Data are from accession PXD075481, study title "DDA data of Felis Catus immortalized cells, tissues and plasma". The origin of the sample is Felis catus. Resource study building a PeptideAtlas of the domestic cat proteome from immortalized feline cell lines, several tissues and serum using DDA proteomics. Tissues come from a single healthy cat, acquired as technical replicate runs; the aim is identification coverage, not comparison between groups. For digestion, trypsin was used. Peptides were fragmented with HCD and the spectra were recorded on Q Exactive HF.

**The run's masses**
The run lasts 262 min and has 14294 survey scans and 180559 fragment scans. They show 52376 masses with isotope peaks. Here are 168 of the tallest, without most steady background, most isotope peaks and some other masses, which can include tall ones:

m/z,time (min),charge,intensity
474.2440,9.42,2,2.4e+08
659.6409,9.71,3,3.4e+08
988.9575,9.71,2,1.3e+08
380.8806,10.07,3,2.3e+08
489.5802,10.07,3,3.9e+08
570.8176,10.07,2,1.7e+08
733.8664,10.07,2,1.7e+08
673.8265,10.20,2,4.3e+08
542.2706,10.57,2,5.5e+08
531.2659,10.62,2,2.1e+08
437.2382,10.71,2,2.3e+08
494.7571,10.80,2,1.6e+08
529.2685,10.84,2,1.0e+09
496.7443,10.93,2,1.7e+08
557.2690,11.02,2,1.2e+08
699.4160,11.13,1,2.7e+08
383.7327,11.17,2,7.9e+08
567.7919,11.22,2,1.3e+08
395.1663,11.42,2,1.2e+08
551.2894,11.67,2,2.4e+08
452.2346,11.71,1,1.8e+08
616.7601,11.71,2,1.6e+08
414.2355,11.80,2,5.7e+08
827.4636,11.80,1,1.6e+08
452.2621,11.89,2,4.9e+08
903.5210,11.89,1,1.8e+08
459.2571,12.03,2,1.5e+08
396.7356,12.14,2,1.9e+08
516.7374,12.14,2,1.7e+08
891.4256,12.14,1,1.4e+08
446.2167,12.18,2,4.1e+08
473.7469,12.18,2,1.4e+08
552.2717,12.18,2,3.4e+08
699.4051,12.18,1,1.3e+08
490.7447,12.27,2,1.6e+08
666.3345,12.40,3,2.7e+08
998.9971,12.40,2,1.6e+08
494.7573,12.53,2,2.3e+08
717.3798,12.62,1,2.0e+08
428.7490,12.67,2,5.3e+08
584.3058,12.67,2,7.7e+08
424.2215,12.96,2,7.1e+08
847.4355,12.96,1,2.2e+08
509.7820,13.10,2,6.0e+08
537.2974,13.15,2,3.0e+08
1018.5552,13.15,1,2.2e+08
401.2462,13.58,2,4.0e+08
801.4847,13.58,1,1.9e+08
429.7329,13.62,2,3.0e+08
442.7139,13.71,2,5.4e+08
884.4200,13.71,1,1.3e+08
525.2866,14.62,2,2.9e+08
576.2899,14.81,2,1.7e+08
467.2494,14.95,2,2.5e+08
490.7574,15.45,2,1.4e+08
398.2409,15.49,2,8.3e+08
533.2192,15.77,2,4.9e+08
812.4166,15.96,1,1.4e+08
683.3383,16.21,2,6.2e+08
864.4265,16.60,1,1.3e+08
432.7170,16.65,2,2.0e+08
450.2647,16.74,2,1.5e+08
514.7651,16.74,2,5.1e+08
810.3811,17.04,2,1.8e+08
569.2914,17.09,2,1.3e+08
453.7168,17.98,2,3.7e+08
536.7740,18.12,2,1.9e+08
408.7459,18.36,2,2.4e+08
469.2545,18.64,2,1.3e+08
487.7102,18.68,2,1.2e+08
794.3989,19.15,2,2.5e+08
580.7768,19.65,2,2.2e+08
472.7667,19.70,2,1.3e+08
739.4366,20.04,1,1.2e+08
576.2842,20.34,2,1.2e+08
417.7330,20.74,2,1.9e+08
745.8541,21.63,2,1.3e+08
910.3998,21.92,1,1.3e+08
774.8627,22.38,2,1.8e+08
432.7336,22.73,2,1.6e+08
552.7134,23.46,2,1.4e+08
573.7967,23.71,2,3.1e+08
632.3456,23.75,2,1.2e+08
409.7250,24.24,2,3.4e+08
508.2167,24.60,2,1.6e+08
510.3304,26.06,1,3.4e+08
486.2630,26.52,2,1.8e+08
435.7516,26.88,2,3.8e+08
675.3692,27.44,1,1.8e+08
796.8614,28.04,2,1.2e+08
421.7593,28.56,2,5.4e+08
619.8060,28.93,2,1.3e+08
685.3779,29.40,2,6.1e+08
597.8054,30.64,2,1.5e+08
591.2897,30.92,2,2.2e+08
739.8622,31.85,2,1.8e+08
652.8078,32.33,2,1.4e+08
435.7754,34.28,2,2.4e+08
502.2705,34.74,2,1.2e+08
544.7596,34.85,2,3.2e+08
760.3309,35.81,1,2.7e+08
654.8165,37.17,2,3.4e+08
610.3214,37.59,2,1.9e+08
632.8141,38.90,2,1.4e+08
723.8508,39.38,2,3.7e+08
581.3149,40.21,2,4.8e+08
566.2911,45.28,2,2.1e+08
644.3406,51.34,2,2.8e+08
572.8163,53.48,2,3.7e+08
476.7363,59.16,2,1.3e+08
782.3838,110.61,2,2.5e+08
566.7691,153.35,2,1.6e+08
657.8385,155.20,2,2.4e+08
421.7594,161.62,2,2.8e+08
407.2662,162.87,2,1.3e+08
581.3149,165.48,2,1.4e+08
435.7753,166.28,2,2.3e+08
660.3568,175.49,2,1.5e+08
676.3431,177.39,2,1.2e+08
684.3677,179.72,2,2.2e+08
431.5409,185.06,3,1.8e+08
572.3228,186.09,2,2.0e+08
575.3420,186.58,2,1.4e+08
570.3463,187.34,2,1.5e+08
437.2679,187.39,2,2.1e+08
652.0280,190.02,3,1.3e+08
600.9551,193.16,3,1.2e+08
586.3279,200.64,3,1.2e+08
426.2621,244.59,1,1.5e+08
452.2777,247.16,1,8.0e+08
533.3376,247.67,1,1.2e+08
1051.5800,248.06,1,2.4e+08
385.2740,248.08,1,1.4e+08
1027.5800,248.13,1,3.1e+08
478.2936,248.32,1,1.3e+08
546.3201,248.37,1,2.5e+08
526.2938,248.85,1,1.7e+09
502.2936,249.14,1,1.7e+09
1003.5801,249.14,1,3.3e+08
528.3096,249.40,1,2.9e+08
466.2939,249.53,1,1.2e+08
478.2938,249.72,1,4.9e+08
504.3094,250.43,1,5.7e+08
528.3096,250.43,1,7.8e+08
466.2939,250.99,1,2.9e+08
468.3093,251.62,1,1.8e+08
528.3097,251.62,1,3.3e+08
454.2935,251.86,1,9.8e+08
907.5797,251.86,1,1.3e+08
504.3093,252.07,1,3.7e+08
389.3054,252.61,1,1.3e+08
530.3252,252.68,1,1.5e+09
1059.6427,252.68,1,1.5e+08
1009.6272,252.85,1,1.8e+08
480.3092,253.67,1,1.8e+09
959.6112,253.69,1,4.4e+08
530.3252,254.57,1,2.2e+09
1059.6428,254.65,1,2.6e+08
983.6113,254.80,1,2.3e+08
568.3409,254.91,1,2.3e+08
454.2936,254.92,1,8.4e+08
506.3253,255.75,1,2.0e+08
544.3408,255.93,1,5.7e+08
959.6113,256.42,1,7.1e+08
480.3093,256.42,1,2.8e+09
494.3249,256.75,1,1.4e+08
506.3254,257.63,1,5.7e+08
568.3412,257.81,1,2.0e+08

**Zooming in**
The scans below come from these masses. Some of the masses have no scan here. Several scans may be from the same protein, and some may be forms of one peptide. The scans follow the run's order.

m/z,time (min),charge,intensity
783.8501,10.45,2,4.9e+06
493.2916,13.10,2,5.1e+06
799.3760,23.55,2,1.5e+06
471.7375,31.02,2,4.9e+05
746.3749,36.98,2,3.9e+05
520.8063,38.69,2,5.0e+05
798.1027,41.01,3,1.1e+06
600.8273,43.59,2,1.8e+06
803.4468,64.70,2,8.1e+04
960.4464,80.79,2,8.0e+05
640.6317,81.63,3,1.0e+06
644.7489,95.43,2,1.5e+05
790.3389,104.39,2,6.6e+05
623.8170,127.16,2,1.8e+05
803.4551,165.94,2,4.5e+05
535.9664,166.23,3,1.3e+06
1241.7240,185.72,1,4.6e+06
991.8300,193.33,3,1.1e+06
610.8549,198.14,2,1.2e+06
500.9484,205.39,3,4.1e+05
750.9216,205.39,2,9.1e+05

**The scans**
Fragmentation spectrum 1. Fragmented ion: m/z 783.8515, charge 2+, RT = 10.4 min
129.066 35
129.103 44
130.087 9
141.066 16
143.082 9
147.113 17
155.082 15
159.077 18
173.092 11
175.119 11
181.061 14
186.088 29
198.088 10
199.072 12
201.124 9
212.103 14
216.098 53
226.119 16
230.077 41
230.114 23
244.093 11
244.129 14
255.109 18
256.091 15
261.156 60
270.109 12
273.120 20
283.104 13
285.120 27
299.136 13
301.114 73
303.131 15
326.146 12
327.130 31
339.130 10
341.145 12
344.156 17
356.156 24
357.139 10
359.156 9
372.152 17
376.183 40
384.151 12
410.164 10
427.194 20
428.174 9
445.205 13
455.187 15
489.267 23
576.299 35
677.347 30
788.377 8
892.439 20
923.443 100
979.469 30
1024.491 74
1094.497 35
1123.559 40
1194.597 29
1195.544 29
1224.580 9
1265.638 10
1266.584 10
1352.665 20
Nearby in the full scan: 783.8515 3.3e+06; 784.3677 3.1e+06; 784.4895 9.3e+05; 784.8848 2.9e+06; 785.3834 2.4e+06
Peak assignments: 147.113 is y1, 261.156 is y2, 376.183 is y3, 489.267 is y4, 576.299 is y5, 677.347 is y6, 892.439 is y8, 979.469 is y9, 1094.497 is y10, 1195.544 is y11, 1266.584 is y12, 129.066 is b2, 186.088 is b3, 301.114 is b4, 372.152 is b5, 129.103 is y1-H2O, 130.087 is y1-NH3, 244.129 is y2-NH3, 359.156 is y3-NH3, 788.377 is y7-NH3, 283.104 is b4-H2O, 455.187 is b6-H2O, 273.120 is a4, 344.156 is a5, 230.077 is internal GGD, 244.093 is internal GDA, 285.120 is internal SSQ-H2O, 303.131 is internal SSQ
Interpretation: AGGDATDSSQTSLDNK - 99%
From: TOG domain-containing protein (CLASP2, A0ABI7WBB5)

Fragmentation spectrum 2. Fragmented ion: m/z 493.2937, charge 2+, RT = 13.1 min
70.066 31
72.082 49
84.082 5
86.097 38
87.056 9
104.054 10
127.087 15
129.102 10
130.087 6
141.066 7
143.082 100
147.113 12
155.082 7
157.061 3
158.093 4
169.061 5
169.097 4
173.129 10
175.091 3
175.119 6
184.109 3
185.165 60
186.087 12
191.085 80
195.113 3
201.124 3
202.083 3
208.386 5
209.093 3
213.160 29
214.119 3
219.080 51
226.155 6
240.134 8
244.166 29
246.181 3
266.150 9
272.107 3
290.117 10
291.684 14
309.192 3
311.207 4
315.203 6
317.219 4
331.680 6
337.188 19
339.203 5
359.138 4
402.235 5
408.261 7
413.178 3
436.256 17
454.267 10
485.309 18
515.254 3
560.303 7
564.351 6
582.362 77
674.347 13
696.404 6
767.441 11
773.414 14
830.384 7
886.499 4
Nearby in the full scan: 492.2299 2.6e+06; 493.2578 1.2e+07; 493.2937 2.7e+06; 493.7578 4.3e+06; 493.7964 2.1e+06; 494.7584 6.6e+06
Peak assignments: 147.113 is y1, 244.166 is y2, 315.203 is y3, 402.235 is y4, 560.303 is y6, 674.347 is y7, 773.414 is y8, 886.499 is y9, 213.160 is b2, 129.102 is y1-H2O, 130.087 is y1-NH3, 226.155 is y2-H2O, 408.261 is b4-H2O, 185.165 is a2, 70.066 is Imm-P, 72.082 is Imm-V, 84.082 is Imm-K-NH3, 86.097 is Imm-L/I, 87.056 is Imm-N
Interpretation: VLVNSASAPK - 99%
From: TOG domain-containing protein (CLASP2, A0ABI7WBB5)
Probable co-eluting peptide: SMANPPAAVK/2 at m/z 493.26, with 219.080 is b2, 246.181 is y2, 290.117 is b3, 317.219 is y3, 485.309 is y5, 582.362 is y6, 696.404 is y7, 767.441 is y8

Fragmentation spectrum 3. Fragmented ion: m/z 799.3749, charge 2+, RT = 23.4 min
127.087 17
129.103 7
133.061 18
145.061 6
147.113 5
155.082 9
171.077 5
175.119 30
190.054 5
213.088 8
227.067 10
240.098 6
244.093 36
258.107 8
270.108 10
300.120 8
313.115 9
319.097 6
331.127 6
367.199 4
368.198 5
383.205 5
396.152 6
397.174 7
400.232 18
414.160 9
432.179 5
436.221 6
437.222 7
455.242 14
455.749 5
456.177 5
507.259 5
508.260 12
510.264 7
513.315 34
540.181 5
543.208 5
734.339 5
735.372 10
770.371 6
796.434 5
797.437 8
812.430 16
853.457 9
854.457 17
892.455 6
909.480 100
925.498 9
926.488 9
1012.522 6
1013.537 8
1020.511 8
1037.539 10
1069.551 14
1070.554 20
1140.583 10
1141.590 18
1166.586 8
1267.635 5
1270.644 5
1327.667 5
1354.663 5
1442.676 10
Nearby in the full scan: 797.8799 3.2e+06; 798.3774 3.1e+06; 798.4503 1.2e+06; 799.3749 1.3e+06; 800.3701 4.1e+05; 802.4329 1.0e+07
Peak assignments: 175.119 is y1, 400.232 is y3, 513.315 is y4, 812.430 is y7, 909.480 is y8, 455.242 is y8(2+), 1037.539 is y9, 1166.586 is y10, 1267.635 is y11, 1354.663 is y12, 244.093 is b2, 331.127 is b3, 432.179 is b4, 383.205 is y3-NH3, 892.455 is y8-NH3, 1020.511 is y9-NH3, 510.264 is y9-H2O(2+), 227.067 is b2-NH3, 313.115 is b3-H2O, 414.160 is b4-H2O, 543.208 is b5-H2O, 240.098 is internal EQ-H2O, 258.107 is internal EQ, 300.120 is internal PSD, 397.174 is internal PPSD
Interpretation: DQSTEQPPSDLPQR - 99%
From: ubiquitinyl hydrolase 1 (VCPIP1, A0ABI7WDL8)

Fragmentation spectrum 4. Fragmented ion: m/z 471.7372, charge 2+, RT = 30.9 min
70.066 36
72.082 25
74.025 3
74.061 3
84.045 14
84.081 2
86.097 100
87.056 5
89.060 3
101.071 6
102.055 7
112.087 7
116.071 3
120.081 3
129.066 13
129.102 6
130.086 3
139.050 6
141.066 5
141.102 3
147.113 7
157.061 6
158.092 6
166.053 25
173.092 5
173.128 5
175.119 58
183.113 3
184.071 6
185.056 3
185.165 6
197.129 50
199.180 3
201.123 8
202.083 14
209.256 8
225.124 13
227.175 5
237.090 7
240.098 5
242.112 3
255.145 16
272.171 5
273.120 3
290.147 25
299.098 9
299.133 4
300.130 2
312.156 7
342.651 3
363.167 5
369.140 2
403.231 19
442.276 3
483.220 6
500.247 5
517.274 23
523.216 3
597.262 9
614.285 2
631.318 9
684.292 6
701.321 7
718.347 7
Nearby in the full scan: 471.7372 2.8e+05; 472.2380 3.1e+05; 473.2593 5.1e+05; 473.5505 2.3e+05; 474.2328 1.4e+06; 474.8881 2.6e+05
Peak assignments: 175.119 is y1, 290.147 is y2, 403.231 is y3, 517.274 is y4, 631.318 is y5, 718.347 is y6, 225.124 is b2, 312.156 is b3, 158.092 is y1-NH3, 273.120 is y2-NH3, 500.247 is y4-NH3, 614.285 is y5-NH3, 701.321 is y6-NH3, 523.216 is b5-NH3, 84.045 is a1, 197.129 is a2, 173.128 is internal LS-CO, 183.113 is internal LS-H2O, 184.071 is internal SN-H2O, 201.123 is internal LS, 202.083 is internal SN, 86.097 is Imm-L/I, 87.056 is Imm-N, 101.071 is Imm-Q, 112.087 is Imm-R-NH3
Interpretation: [Gln->pyro-Glu]-QLSNNLDR - 99%
From: Protein kinase C (PRKCA, A0ABI7X0T1)

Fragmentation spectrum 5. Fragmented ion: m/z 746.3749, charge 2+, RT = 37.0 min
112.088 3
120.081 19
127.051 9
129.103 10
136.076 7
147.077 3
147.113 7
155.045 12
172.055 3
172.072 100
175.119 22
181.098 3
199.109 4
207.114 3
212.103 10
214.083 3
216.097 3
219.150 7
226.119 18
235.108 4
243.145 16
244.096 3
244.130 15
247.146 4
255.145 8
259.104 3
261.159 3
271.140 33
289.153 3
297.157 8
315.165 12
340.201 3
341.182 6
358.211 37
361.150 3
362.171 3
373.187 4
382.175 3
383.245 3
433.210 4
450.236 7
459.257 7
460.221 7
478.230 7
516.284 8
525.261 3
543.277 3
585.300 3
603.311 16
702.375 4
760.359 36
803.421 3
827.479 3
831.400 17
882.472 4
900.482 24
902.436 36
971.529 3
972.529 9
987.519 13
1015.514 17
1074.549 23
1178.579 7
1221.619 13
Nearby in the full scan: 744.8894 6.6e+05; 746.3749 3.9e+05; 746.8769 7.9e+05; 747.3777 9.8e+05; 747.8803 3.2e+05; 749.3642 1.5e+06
Peak assignments: 147.113 is y1, 261.159 is y2, 358.211 is y3, 459.257 is y4, 516.284 is y5, 603.311 is y6, 702.375 is y7, 803.421 is y8, 900.482 is y9, 987.519 is y10, 1074.549 is y11, 1221.619 is y12, 172.072 is b2, 271.140 is b3, 129.103 is y1-H2O, 244.130 is y2-NH3, 340.201 is y3-H2O, 341.182 is y3-NH3, 585.300 is y6-H2O, 882.472 is y9-H2O, 155.045 is b2-NH3, 243.145 is a3, 181.098 is internal PT-H2O, 199.109 is internal PT, 207.114 is internal FS-CO, 212.103 is internal PN, 219.150 is internal VF-CO, 235.108 is internal FS, 247.146 is internal VF, 543.277 is internal PTVSGT, 120.081 is Imm-F
Interpretation: GNVFSSPTVSGTPNK - 99%
From: Caldesmon 1 (CALD1, A0ABI7WYJ1)
Probable co-eluting peptide: SGVAYIAAPSGSAADR/2 at m/z 746.87, with 175.119 is y1, 315.165 is b4, 478.230 is b5, 760.359 is y8, 831.400 is y9, 902.436 is y10, 1015.514 is y11, 1178.579 is y12

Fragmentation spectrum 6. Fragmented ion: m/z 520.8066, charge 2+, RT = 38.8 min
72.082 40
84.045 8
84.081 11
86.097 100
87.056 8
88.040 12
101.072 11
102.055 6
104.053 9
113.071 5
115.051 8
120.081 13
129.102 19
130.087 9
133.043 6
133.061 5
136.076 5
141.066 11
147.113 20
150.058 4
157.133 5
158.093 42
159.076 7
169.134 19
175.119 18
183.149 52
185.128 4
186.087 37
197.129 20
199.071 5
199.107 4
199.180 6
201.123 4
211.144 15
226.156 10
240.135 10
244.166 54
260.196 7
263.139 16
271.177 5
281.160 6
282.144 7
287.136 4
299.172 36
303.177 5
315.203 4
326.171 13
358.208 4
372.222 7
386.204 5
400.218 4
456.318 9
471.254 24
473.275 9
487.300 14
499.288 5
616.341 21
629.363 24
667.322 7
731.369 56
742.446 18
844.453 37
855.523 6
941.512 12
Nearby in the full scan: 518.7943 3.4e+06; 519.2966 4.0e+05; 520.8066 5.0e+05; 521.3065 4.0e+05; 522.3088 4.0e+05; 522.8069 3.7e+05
Peak assignments: 147.113 is y1, 244.166 is y2, 315.203 is y3, 372.222 is y4, 473.275 is y5, 629.363 is y7, 742.446 is y8, 855.523 is y9, 186.087 is b2, 299.172 is b3, 129.102 is y1-H2O, 130.087 is y1-NH3, 226.156 is y2-H2O, 281.160 is b3-H2O, 282.144 is b3-NH3, 87.056 is a1, 158.093 is a2, 271.177 is a3, 141.066 is internal TG-H2O, 157.133 is internal AL-CO, 159.076 is internal TG, 185.128 is internal AL, 201.123 is internal VT, 72.082 is Imm-V, 84.081 is Imm-K-NH3, 86.097 is Imm-L/I
Interpretation: NALLGVTGAPK - 99%
From: ubiquitinyl hydrolase 1 (VCPIP1, A0ABI7WDL8)
Probable co-eluting peptide: VPLDEALQR/2 at m/z 520.80, with 175.119 is y1, 197.129 is b2, 303.177 is y2, 487.300 is y4, 616.341 is y5, 731.369 is y6, 844.453 is y7

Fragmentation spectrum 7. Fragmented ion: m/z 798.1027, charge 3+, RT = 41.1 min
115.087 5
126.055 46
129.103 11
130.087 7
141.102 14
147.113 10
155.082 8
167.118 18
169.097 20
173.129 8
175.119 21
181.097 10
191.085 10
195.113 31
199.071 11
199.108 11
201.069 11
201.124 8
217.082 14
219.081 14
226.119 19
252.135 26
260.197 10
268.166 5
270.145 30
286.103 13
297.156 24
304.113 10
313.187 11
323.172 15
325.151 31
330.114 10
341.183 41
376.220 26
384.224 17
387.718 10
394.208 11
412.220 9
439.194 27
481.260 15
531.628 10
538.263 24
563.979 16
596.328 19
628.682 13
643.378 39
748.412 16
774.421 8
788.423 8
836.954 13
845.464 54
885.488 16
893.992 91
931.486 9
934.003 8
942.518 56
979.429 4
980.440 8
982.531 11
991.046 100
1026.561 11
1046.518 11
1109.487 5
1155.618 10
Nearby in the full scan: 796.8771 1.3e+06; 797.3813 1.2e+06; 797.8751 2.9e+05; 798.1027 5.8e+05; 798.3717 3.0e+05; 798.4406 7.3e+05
Peak assignments: 175.119 is y1, 774.421 is y7, 387.718 is y7(2+), 845.464 is y8, 1155.618 is y12, 748.412 is y15(2+), 893.992 is y18(2+), 942.518 is y19(2+), 991.046 is y20(2+), 1026.561 is y21(2+), 169.097 is b2, 270.145 is b3, 341.183 is b4, 412.220 is b5, 788.423 is y16-NH3(2+), 836.954 is y17-NH3(2+), 934.003 is y19-NH3(2+), 982.531 is y20-NH3(2+), 252.135 is b3-H2O, 323.172 is b4-H2O, 394.208 is b5-H2O, 141.102 is a2, 313.187 is a4, 384.224 is a5, 155.082 is internal PG, 167.118 is internal PP-CO, 181.097 is internal PT-H2O, 195.113 is internal PP, 199.108 is internal PT, 226.119 is internal GAP
Interpretation: APTAAPPPPPPSRPGVGAPPPPPNR - 90%
From: WASP like actin nucleation promoting factor (WASL, A0ABI7W1E7)

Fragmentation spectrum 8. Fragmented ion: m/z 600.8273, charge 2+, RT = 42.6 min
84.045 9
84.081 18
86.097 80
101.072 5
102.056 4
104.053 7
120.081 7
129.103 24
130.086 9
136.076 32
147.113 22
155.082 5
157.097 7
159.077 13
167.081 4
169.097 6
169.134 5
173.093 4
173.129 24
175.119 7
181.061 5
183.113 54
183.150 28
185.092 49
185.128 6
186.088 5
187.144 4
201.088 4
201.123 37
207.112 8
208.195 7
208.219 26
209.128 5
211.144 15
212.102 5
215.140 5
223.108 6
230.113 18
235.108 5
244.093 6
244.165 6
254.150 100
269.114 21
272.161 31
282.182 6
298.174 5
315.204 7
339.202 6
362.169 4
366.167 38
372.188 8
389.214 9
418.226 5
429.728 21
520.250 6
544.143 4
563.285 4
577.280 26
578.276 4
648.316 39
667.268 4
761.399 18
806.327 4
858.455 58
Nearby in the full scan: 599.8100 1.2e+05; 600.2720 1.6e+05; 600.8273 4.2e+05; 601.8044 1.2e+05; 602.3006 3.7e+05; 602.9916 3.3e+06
Peak assignments: 147.113 is y1, 389.214 is y4, 520.250 is y5, 577.280 is y6, 648.316 is y7, 761.399 is y8, 858.455 is y9, 429.728 is y9(2+), 201.123 is b2, 272.161 is b3, 129.103 is y1-H2O, 130.086 is y1-NH3, 372.188 is y4-NH3, 183.113 is b2-H2O, 254.150 is b3-H2O, 173.129 is a2, 244.165 is a3, 159.077 is internal SA, 169.097 is internal AP, 183.150 is internal PL-CO, 185.128 is internal LA, 186.088 is internal NA, 211.144 is internal PL, 212.102 is internal SAA-H2O, 230.113 is internal SAA, 282.182 is internal APL, 339.202 is internal PLAG, 84.081 is Imm-K-NH3, 86.097 is Imm-L/I, 104.053 is Imm-M
Interpretation: LSAAPLAGMGNAK - 99%
From: TOG domain-containing protein (CLASP2, A0ABI7WBB5)

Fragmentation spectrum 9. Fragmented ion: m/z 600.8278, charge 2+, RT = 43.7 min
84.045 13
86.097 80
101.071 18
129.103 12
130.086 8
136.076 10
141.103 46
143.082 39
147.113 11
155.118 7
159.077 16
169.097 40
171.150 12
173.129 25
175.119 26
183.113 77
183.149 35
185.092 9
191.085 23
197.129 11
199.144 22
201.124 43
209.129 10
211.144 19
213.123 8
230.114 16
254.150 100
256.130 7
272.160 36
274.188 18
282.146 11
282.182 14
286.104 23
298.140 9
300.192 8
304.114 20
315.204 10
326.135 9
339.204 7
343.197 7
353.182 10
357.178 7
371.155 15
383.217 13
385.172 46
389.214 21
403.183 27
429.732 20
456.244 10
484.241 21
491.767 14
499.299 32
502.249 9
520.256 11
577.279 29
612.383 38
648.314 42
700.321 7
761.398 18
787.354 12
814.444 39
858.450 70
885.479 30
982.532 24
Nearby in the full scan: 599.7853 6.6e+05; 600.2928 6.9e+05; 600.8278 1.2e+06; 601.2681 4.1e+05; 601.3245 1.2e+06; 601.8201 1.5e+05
Same precursor as scan 8. Recurring here: that scan's y1, y4, y5, y6, y7, y8, y9 and y9(2+).
Peak assignments: 147.113 is y1, 389.214 is y4, 520.256 is y5, 577.279 is y6, 648.314 is y7, 761.398 is y8, 858.450 is y9, 429.732 is y9(2+), 201.124 is b2, 272.160 is b3, 343.197 is b4, 129.103 is y1-H2O, 130.086 is y1-NH3, 183.113 is b2-H2O, 254.150 is b3-H2O, 173.129 is a2, 315.204 is a4, 141.103 is internal AP-CO, 143.082 is internal AA, 159.077 is internal SA, 169.097 is internal AP, 183.149 is internal PL-CO, 211.144 is internal PL, 230.114 is internal SAA, 282.182 is internal APL, 339.204 is internal PLAG, 86.097 is Imm-L/I
Interpretation: LSAAPLAGMGNAK - 99%
From: TOG domain-containing protein (CLASP2, A0ABI7WBB5)
Probable co-eluting peptide: SMPASDLPQVR/2 at m/z 600.80, with 175.119 is y1, 274.188 is y2, 499.299 is y4, 612.383 is y5, 814.444 is y7, 885.479 is y8, 982.532 is y9

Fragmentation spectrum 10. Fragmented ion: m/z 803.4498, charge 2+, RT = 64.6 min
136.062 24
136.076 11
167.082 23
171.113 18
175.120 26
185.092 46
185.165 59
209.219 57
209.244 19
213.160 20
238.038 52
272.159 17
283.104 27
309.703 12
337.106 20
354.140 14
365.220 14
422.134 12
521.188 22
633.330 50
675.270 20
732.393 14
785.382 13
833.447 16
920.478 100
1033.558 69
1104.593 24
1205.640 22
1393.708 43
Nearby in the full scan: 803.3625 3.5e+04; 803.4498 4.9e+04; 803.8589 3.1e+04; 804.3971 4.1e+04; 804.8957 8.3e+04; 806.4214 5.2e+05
Peak assignments: 175.120 is y1, 633.330 is y6, 732.393 is y7, 833.447 is y8, 920.478 is y9, 1033.558 is y10, 1104.593 is y11, 1205.640 is y12, 1393.708 is y14, 213.160 is b2, 185.165 is a2, 272.159 is internal ALS
Interpretation: VLSTTALSTVSSGVQR - 99%
From: TOG domain-containing protein (CLASP2, A0ABI7WBB5)

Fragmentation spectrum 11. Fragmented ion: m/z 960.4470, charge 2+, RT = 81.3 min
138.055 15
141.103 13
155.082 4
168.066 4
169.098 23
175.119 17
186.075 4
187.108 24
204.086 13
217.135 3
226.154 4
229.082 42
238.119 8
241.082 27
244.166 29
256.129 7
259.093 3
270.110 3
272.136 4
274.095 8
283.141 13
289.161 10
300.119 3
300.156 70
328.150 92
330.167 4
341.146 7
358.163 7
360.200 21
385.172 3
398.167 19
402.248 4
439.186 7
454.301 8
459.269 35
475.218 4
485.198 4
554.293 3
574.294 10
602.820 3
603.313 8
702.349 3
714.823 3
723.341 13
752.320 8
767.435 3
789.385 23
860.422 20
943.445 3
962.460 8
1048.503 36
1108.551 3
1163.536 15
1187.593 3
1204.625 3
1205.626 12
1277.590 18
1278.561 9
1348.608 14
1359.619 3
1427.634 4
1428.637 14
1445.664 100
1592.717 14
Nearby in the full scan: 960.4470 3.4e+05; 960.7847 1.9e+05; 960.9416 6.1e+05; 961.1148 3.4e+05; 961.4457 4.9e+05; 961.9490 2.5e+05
Peak assignments: 175.119 is y1, 289.161 is y2, 360.200 is y3, 459.269 is y4, 574.294 is y5, 702.349 is y6, 789.385 is y7, 860.422 is y8, 1048.503 is y10, 1163.536 is y11, 1348.608 is y13, 1445.664 is y14, 723.341 is y14(2+), 1592.717 is y15, 229.082 is b2, 328.150 is b3, 475.218 is b4, 272.136 is y2-NH3, 1428.637 is y14-NH3, 714.823 is y14-NH3(2+), 300.156 is a3, 141.103 is internal PA-CO, 169.098 is internal PA, 283.141 is internal PAN, 398.167 is internal PAND, 485.198 is internal PANDS
Interpretation: [Acetyl]-ADVFPANDSTASQDVANR - 99%
From: Protein kinase C (PRKCA, A0ABI7X0T1)

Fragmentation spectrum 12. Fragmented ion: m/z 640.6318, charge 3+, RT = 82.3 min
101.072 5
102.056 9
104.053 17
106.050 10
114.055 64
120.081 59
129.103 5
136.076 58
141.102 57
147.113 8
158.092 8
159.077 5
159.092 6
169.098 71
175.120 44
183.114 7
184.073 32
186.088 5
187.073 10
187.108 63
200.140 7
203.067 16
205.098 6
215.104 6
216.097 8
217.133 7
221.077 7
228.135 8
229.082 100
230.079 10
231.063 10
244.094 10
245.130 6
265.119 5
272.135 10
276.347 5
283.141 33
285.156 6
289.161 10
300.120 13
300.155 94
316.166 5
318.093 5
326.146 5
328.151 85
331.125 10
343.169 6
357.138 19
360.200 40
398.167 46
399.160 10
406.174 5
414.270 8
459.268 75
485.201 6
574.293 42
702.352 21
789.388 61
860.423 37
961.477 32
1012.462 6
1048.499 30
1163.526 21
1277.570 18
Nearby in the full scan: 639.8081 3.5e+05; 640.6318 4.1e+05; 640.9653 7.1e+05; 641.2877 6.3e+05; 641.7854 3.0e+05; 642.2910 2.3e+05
The same neutral mass as scan 11, in a different charge state. Recurring here: scan 11's y3, y4, y5, y6, y7, y8, y10 and y11.
Peak assignments: 175.120 is y1, 289.161 is y2, 360.200 is y3, 459.268 is y4, 574.293 is y5, 702.352 is y6, 789.388 is y7, 860.423 is y8, 961.477 is y9, 1048.499 is y10, 1163.526 is y11, 1277.570 is y12, 114.055 is b1, 229.082 is b2, 328.151 is b3, 158.092 is y1-NH3, 272.135 is y2-NH3, 343.169 is y3-NH3, 300.155 is a3, 141.102 is internal PA-CO, 159.077 is internal AS, 169.098 is internal PA, 186.088 is internal AN, 187.108 is internal DV-CO, 203.067 is internal DS, 215.104 is internal DV, 216.097 is internal SQ, 217.133 is internal FP-CO, 230.079 is internal ND, 244.094 is internal QD, 245.130 is internal FP, 283.141 is internal PAN, 285.156 is internal VAN, 316.166 is internal FPA, 331.125 is internal SQD, 398.167 is internal PAND, 485.201 is internal PANDS, 101.072 is Imm-Q, 120.081 is Imm-F
Interpretation: [Acetyl]-ADVFPANDSTASQDVANR - 99%
From: Protein kinase C (PRKCA, A0ABI7X0T1)

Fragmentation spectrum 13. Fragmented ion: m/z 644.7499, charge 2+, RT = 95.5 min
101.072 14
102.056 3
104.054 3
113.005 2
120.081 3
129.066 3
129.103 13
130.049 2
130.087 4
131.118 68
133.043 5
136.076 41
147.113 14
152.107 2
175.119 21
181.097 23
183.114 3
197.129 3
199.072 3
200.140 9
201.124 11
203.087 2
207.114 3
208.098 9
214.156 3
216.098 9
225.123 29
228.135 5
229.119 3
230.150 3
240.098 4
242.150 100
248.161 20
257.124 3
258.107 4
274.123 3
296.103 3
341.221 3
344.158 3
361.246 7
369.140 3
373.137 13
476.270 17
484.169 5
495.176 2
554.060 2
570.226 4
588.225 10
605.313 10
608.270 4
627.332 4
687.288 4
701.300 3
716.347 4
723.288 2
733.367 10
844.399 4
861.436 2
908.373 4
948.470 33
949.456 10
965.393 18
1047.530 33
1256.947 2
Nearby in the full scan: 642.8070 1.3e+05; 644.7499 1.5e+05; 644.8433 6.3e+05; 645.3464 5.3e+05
Peak assignments: 175.119 is y1, 495.176 is y3, 608.270 is y4, 723.288 is y5, 908.373 is y7, 965.393 is y8, 296.103 is a2, 101.072 is Imm-Q, 133.043 is Imm-C(cam), 136.076 is Imm-Y
Interpretation: YC[Carbamidomethyl]GGQDLC[Carbamidomethyl]C[Carbamidomethyl]R - 90%
From: SMB domain-containing protein (TINAGL1, A0ABI7Y9F1)
Probable co-eluting peptide: LQVSQQEDITK/2 at m/z 644.84, with 147.113 is y1, 242.150 is b2, 248.161 is y2, 341.221 is b3, 361.246 is y3, 476.270 is y4, 605.313 is y5, 861.436 is y7, 948.470 is y8, 1047.530 is y9

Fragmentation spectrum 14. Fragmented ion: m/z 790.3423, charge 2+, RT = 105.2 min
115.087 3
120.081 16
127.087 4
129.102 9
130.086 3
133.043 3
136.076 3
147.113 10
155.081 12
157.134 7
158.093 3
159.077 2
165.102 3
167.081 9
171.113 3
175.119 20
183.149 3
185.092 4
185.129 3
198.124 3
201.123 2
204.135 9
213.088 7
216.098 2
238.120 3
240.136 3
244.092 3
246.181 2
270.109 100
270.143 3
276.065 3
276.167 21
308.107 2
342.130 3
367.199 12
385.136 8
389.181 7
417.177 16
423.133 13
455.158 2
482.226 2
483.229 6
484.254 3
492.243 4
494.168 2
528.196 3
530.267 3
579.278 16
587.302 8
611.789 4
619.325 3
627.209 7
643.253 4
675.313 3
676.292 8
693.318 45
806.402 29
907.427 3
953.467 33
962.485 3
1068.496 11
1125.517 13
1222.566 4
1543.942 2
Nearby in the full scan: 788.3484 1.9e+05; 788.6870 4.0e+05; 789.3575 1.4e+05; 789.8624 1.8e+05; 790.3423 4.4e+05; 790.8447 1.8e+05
Peak assignments: 175.119 is y1, 276.167 is y2, 492.243 is y4, 579.278 is y5, 693.318 is y6, 806.402 is y7, 953.467 is y8, 1068.496 is y9, 1125.517 is y10, 1222.566 is y11, 611.789 is y11(2+), 455.158 is b4, 627.209 is b6, 158.093 is y1-NH3, 675.313 is y6-H2O, 676.292 is y6-NH3, 494.168 is b5-H2O, 127.087 is internal PG-CO, 155.081 is internal PG, 185.092 is internal DP-CO, 213.088 is internal DP, 270.109 is internal DPG, 385.136 is internal DPGD, 417.177 is internal PGDF, 120.081 is Imm-F
Interpretation: [Gln->pyro-Glu]-QMDPGDFINSSETR - 99%
From: TOG domain-containing protein (CLASP2, A0ABI7WBB5)

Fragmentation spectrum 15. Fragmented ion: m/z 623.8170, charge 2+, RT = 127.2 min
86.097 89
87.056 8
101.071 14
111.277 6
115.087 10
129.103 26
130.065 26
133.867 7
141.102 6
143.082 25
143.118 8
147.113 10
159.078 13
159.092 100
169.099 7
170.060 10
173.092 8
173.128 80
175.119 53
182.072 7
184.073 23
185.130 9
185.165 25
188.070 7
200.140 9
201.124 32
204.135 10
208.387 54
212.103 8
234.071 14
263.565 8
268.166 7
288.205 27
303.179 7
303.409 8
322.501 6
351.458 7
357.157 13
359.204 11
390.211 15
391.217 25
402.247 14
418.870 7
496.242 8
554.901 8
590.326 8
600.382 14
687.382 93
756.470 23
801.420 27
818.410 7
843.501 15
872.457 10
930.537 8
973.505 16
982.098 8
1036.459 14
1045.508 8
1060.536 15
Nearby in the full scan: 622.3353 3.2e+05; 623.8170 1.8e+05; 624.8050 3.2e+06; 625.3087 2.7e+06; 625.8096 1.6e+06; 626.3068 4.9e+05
Peak assignments: 175.119 is y1, 303.179 is y3, 402.247 is y4, 590.326 is y6, 687.382 is y7, 801.420 is y8, 872.457 is y9, 973.505 is y10, 1060.536 is y11, 357.157 is b3-H2O, 87.056 is Imm-N, 159.092 is Imm-W
Interpretation: WSTANPSTVAGR - 99%
From: TOG domain-containing protein (CLASP2, A0ABI7WBB5)

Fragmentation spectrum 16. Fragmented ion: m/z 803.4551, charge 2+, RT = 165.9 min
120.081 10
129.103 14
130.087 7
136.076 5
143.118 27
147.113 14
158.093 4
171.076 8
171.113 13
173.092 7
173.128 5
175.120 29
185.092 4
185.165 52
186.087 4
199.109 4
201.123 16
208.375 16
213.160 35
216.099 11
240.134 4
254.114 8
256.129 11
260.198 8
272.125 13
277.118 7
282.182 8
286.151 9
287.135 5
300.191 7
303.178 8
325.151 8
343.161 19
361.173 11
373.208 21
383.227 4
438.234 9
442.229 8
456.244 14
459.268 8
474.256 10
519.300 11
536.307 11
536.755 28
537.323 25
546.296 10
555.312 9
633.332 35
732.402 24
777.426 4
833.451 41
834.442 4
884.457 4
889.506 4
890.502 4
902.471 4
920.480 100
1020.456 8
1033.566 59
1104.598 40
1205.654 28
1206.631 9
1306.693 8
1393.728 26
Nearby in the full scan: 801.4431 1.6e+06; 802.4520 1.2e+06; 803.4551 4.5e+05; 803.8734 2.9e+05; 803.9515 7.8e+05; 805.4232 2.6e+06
Same precursor as scan 10, but 101 min later. Shared peaks include scan 10's y6, y7, y8, y9, y10, y11, y12 and y14.
Peak assignments: 175.120 is y1, 303.178 is y2, 459.268 is y4, 546.296 is y5, 633.332 is y6, 732.402 is y7, 833.451 is y8, 920.480 is y9, 1033.566 is y10, 1104.598 is y11, 1205.654 is y12, 1306.693 is y13, 1393.728 is y14, 213.160 is b2, 300.191 is b3, 158.093 is y1-NH3, 286.151 is y2-NH3, 902.471 is y9-H2O, 282.182 is b3-H2O, 383.227 is b4-H2O, 555.312 is b6-H2O, 185.165 is a2, 173.092 is internal TA, 173.128 is internal LS-CO, 201.123 is internal LS, 361.173 is internal STTA, 373.208 is internal TALS
Interpretation: VLSTTALSTVSSGVQR - 99%
From: TOG domain-containing protein (CLASP2, A0ABI7WBB5)

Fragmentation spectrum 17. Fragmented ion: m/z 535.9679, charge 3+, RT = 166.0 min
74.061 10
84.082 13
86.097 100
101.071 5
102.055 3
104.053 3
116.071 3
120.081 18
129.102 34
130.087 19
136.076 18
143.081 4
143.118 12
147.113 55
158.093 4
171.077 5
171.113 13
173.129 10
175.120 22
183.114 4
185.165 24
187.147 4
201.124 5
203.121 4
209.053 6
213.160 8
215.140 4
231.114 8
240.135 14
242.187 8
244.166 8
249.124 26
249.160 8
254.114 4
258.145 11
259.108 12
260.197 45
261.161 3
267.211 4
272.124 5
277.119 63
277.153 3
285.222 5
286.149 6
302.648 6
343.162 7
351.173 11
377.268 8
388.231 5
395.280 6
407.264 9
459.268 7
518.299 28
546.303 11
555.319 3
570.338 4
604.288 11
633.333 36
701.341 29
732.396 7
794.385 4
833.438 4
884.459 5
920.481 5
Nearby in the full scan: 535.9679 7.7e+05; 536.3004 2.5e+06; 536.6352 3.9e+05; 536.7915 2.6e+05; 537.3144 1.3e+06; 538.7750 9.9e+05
Same neutral mass as scan 10, in a different charge state, but 101 min later. The peaks in common include that scan's b2, y1, y6, y7 and y9.
Peak assignments: 175.120 is y1, 459.268 is y4, 546.303 is y5, 633.333 is y6, 732.396 is y7, 920.481 is y9, 213.160 is b2, 158.093 is y1-NH3, 286.149 is y2-NH3, 555.319 is b6-H2O, 185.165 is a2, 74.061 is Imm-T, 86.097 is Imm-L/I, 101.071 is Imm-Q
Interpretation: VLSTTALSTVSSGVQR - 99%
From: TOG domain-containing protein (CLASP2, A0ABI7WBB5)

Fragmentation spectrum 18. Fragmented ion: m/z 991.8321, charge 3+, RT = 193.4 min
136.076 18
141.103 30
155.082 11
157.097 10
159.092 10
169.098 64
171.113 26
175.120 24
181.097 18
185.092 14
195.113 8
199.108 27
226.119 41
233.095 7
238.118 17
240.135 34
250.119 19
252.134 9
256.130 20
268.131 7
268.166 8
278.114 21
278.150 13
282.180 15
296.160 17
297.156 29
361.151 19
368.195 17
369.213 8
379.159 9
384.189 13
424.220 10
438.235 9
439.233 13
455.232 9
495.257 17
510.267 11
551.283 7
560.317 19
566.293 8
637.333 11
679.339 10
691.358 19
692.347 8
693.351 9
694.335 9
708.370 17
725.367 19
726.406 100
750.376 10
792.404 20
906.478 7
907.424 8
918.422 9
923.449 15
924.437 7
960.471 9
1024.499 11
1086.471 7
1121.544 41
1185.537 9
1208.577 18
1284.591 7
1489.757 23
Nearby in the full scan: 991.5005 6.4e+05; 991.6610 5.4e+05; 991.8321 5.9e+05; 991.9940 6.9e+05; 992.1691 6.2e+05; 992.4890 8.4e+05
Peak assignments: 175.120 is y1, 560.317 is y5, 691.358 is y6, 792.404 is y7, 923.449 is y8, 1024.499 is y9, 1121.544 is y10, 1208.577 is y11, 1489.757 is y14, 169.098 is b2, 226.119 is b3, 141.103 is a2, 282.180 is internal LPA, 369.213 is internal PALS, 136.076 is Imm-Y
Interpretation: APGSSYPTHM[Oxidation]QVVLPALSPTMTMGTVQR - 90%
From: Acetyltransferase component of pyruvate dehydrogenase complex (DLAT, A0ABI7ZC99)

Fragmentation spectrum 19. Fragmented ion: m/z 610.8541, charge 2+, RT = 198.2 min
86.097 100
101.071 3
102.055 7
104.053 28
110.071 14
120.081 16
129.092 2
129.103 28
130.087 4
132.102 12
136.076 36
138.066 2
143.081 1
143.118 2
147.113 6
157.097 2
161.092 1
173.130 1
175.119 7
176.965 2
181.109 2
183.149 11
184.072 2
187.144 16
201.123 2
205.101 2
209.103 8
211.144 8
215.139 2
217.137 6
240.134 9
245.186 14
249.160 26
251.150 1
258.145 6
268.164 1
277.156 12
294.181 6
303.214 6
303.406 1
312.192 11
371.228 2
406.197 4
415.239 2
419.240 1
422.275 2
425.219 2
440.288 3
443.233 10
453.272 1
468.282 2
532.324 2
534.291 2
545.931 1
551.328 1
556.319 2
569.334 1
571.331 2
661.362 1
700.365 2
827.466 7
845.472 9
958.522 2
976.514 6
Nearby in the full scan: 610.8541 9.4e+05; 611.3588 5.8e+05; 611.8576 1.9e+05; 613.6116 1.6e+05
Peak assignments: 132.102 is y1, 245.186 is y2, 277.156 is b2, 406.197 is b3, 534.291 is b4, 845.472 is b7, 976.514 is b8, 827.466 is b7-H2O, 958.522 is b8-H2O, 249.160 is a2, 183.149 is internal PI-CO, 187.144 is internal IT-CO, 211.144 is internal PI, 215.139 is internal IT, 240.134 is internal EK-H2O, 258.145 is internal EK, 294.181 is internal PIT-H2O, 312.192 is internal PIT, 371.228 is internal LEK, 440.288 is internal KPIT, 443.233 is internal PITM, 468.282 is internal LEKP, 556.319 is internal PITML, 86.097 is Imm-L/I, 102.055 is Imm-E, 104.053 is Imm-M, 136.076 is Imm-Y
Interpretation: YLEKPITMLL - 80%
From: Acetyltransferase component of pyruvate dehydrogenase complex (DLAT, A0ABI7ZC99), if the peptide is right

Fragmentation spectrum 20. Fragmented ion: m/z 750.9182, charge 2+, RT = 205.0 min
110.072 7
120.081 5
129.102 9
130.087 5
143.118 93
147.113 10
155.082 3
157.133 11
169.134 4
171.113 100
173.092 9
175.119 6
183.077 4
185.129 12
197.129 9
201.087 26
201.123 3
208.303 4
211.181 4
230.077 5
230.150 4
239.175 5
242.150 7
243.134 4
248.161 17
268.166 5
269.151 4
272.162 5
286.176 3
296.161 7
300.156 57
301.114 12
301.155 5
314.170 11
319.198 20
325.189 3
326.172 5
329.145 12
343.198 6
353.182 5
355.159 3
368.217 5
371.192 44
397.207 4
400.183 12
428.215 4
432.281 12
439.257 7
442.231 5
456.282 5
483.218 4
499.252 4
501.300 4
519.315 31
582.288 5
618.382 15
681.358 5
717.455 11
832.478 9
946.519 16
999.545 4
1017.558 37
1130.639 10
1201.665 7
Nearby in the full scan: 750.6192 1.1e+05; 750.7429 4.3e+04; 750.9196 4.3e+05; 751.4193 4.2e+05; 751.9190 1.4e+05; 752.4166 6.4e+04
Peak assignments: 147.113 is y1, 248.161 is y2, 319.198 is y3, 432.281 is y4, 519.315 is y5, 618.382 is y6, 717.455 is y7, 832.478 is y8, 946.519 is y9, 1017.558 is y10, 1130.639 is y11, 171.113 is b2, 300.156 is b3, 371.192 is b4, 129.102 is y1-H2O, 130.087 is y1-NH3, 230.150 is y2-H2O, 501.300 is y5-H2O, 999.545 is y10-H2O, 353.182 is b4-H2O, 143.118 is a2, 272.162 is a3, 343.198 is a4, 155.082 is internal AT-H2O, 157.133 is internal AI-CO, 173.092 is internal AT, 183.077 is internal EA-H2O, 185.129 is internal AI, 201.087 is internal EA, 201.123 is internal SL, 230.077 is internal ND, 243.134 is internal LE, 268.166 is internal VVS-H2O, 286.176 is internal VVS, 296.161 is internal LEA-H2O, 301.114 is internal AND, 314.170 is internal LEA, 329.145 is internal NDV, 400.183 is internal ANDV, 428.215 is internal NDVV
Interpretation: GLEAIANDVVSLATK - 99%
From: Acetyltransferase component of pyruvate dehydrogenase complex (DLAT, A0ABI7ZC99)

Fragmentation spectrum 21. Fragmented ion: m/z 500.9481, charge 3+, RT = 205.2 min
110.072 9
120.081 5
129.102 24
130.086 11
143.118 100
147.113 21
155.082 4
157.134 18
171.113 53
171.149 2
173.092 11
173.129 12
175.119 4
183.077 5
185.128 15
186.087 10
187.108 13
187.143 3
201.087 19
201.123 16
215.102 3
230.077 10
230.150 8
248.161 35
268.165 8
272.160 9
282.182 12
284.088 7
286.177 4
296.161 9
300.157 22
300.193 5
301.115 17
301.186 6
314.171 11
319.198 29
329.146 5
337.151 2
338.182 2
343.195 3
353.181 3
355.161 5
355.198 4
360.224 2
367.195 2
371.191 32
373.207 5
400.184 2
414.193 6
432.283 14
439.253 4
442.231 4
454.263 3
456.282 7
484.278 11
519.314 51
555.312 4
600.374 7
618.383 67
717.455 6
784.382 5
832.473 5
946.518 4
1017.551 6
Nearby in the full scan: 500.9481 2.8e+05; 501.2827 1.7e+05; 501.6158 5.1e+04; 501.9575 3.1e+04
The same neutral mass as scan 20, at another charge and at about the same time. Shared peaks include scan 20's y3, y4, y5, y6, y7, y8, y9 and y10.
Peak assignments: 147.113 is y1, 248.161 is y2, 319.198 is y3, 432.283 is y4, 519.314 is y5, 618.383 is y6, 717.455 is y7, 832.473 is y8, 946.518 is y9, 1017.551 is y10, 171.113 is b2, 300.157 is b3, 371.191 is b4, 484.278 is b5, 555.312 is b6, 784.382 is b8, 129.102 is y1-H2O, 130.086 is y1-NH3, 230.150 is y2-H2O, 301.186 is y3-H2O, 600.374 is y6-H2O, 353.181 is b4-H2O, 143.118 is a2, 272.160 is a3, 343.195 is a4, 456.282 is a5, 155.082 is internal AT-H2O, 157.134 is internal AI-CO, 173.092 is internal AT, 173.129 is internal SL-CO, 183.077 is internal EA-H2O, 185.128 is internal AI, 186.087 is internal AN, 187.108 is internal VS, 201.087 is internal EA, 201.123 is internal SL, 215.102 is internal DV, 230.077 is internal ND, 268.165 is internal VVS-H2O, 282.182 is internal VSL-H2O, 286.177 is internal VVS, 296.161 is internal LEA-H2O, 300.193 is internal VSL, 301.115 is internal AND, 314.171 is internal LEA, 329.146 is internal NDV, 373.207 is internal SLAT, 400.184 is internal ANDV
Interpretation: GLEAIANDVVSLATK - 99%
From: Acetyltransferase component of pyruvate dehydrogenase complex (DLAT, A0ABI7ZC99)

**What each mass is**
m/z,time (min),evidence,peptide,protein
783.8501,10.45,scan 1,AGGDATDSSQTSLDNK,CLASP2
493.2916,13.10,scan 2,VLVNSASAPK,CLASP2
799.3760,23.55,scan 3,DQSTEQPPSDLPQR,VCPIP1
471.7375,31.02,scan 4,[Gln->pyro-Glu]-QLSNNLDR,PRKCA
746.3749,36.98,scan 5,GNVFSSPTVSGTPNK,CALD1
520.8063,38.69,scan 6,NALLGVTGAPK,VCPIP1
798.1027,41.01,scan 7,APTAAPPPPPPSRPGVGAPPPPPNR,WASL
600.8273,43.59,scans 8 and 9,LSAAPLAGMGNAK,CLASP2
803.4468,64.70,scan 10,VLSTTALSTVSSGVQR,CLASP2
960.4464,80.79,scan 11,[Acetyl]-ADVFPANDSTASQDVANR,PRKCA
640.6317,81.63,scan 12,[Acetyl]-ADVFPANDSTASQDVANR,PRKCA
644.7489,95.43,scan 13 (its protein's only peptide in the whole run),YC[Carbamidomethyl]GGQDLC[Carbamidomethyl]C[Carbamidomethyl]R,TINAGL1 (rests on one peptide)
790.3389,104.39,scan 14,[Gln->pyro-Glu]-QMDPGDFINSSETR,CLASP2
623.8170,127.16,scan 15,WSTANPSTVAGR,CLASP2
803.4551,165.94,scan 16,VLSTTALSTVSSGVQR,CLASP2
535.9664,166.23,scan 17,VLSTTALSTVSSGVQR,CLASP2
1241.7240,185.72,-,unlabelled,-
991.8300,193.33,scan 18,APGSSYPTHM[Oxidation]QVVLPALSPTMTMGTVQR,DLAT
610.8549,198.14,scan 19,YLEKPITMLL (uncertain),"DLAT, if the peptide is right"
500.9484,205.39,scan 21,GLEAIANDVVSLATK,DLAT
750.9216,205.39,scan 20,GLEAIANDVVSLATK,DLAT

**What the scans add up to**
- Scans 1, 2, 8, 9, 10, 14, 15, 16 and 17: 6 peptides of TOG domain-containing protein (CLASP2, A0ABI7WBB5). These scans cover residues 572-583, 648-660, 696-721, 1030-1043 and 1210-1225 of its 1531 residues.
- Scans 3 and 6: 2 peptides of ubiquitinyl hydrolase 1 (VCPIP1, A0ABI7WDL8). These scans cover residues 103-113 and 1127-1140 of its 1223 residues.
- Scans 4, 11 and 12: 2 peptides of Protein kinase C (PRKCA, A0ABI7X0T1). These scans cover residues 98-115 and 430-437 of its 776 residues.
- Scans 18, 20 and 21: 2 peptides of Acetyltransferase component of pyruvate dehydrogenase complex (DLAT, A0ABI7ZC99). These scans cover residues 210-237 and 533-547 of its 647 residues. Scan 19 may belong here too.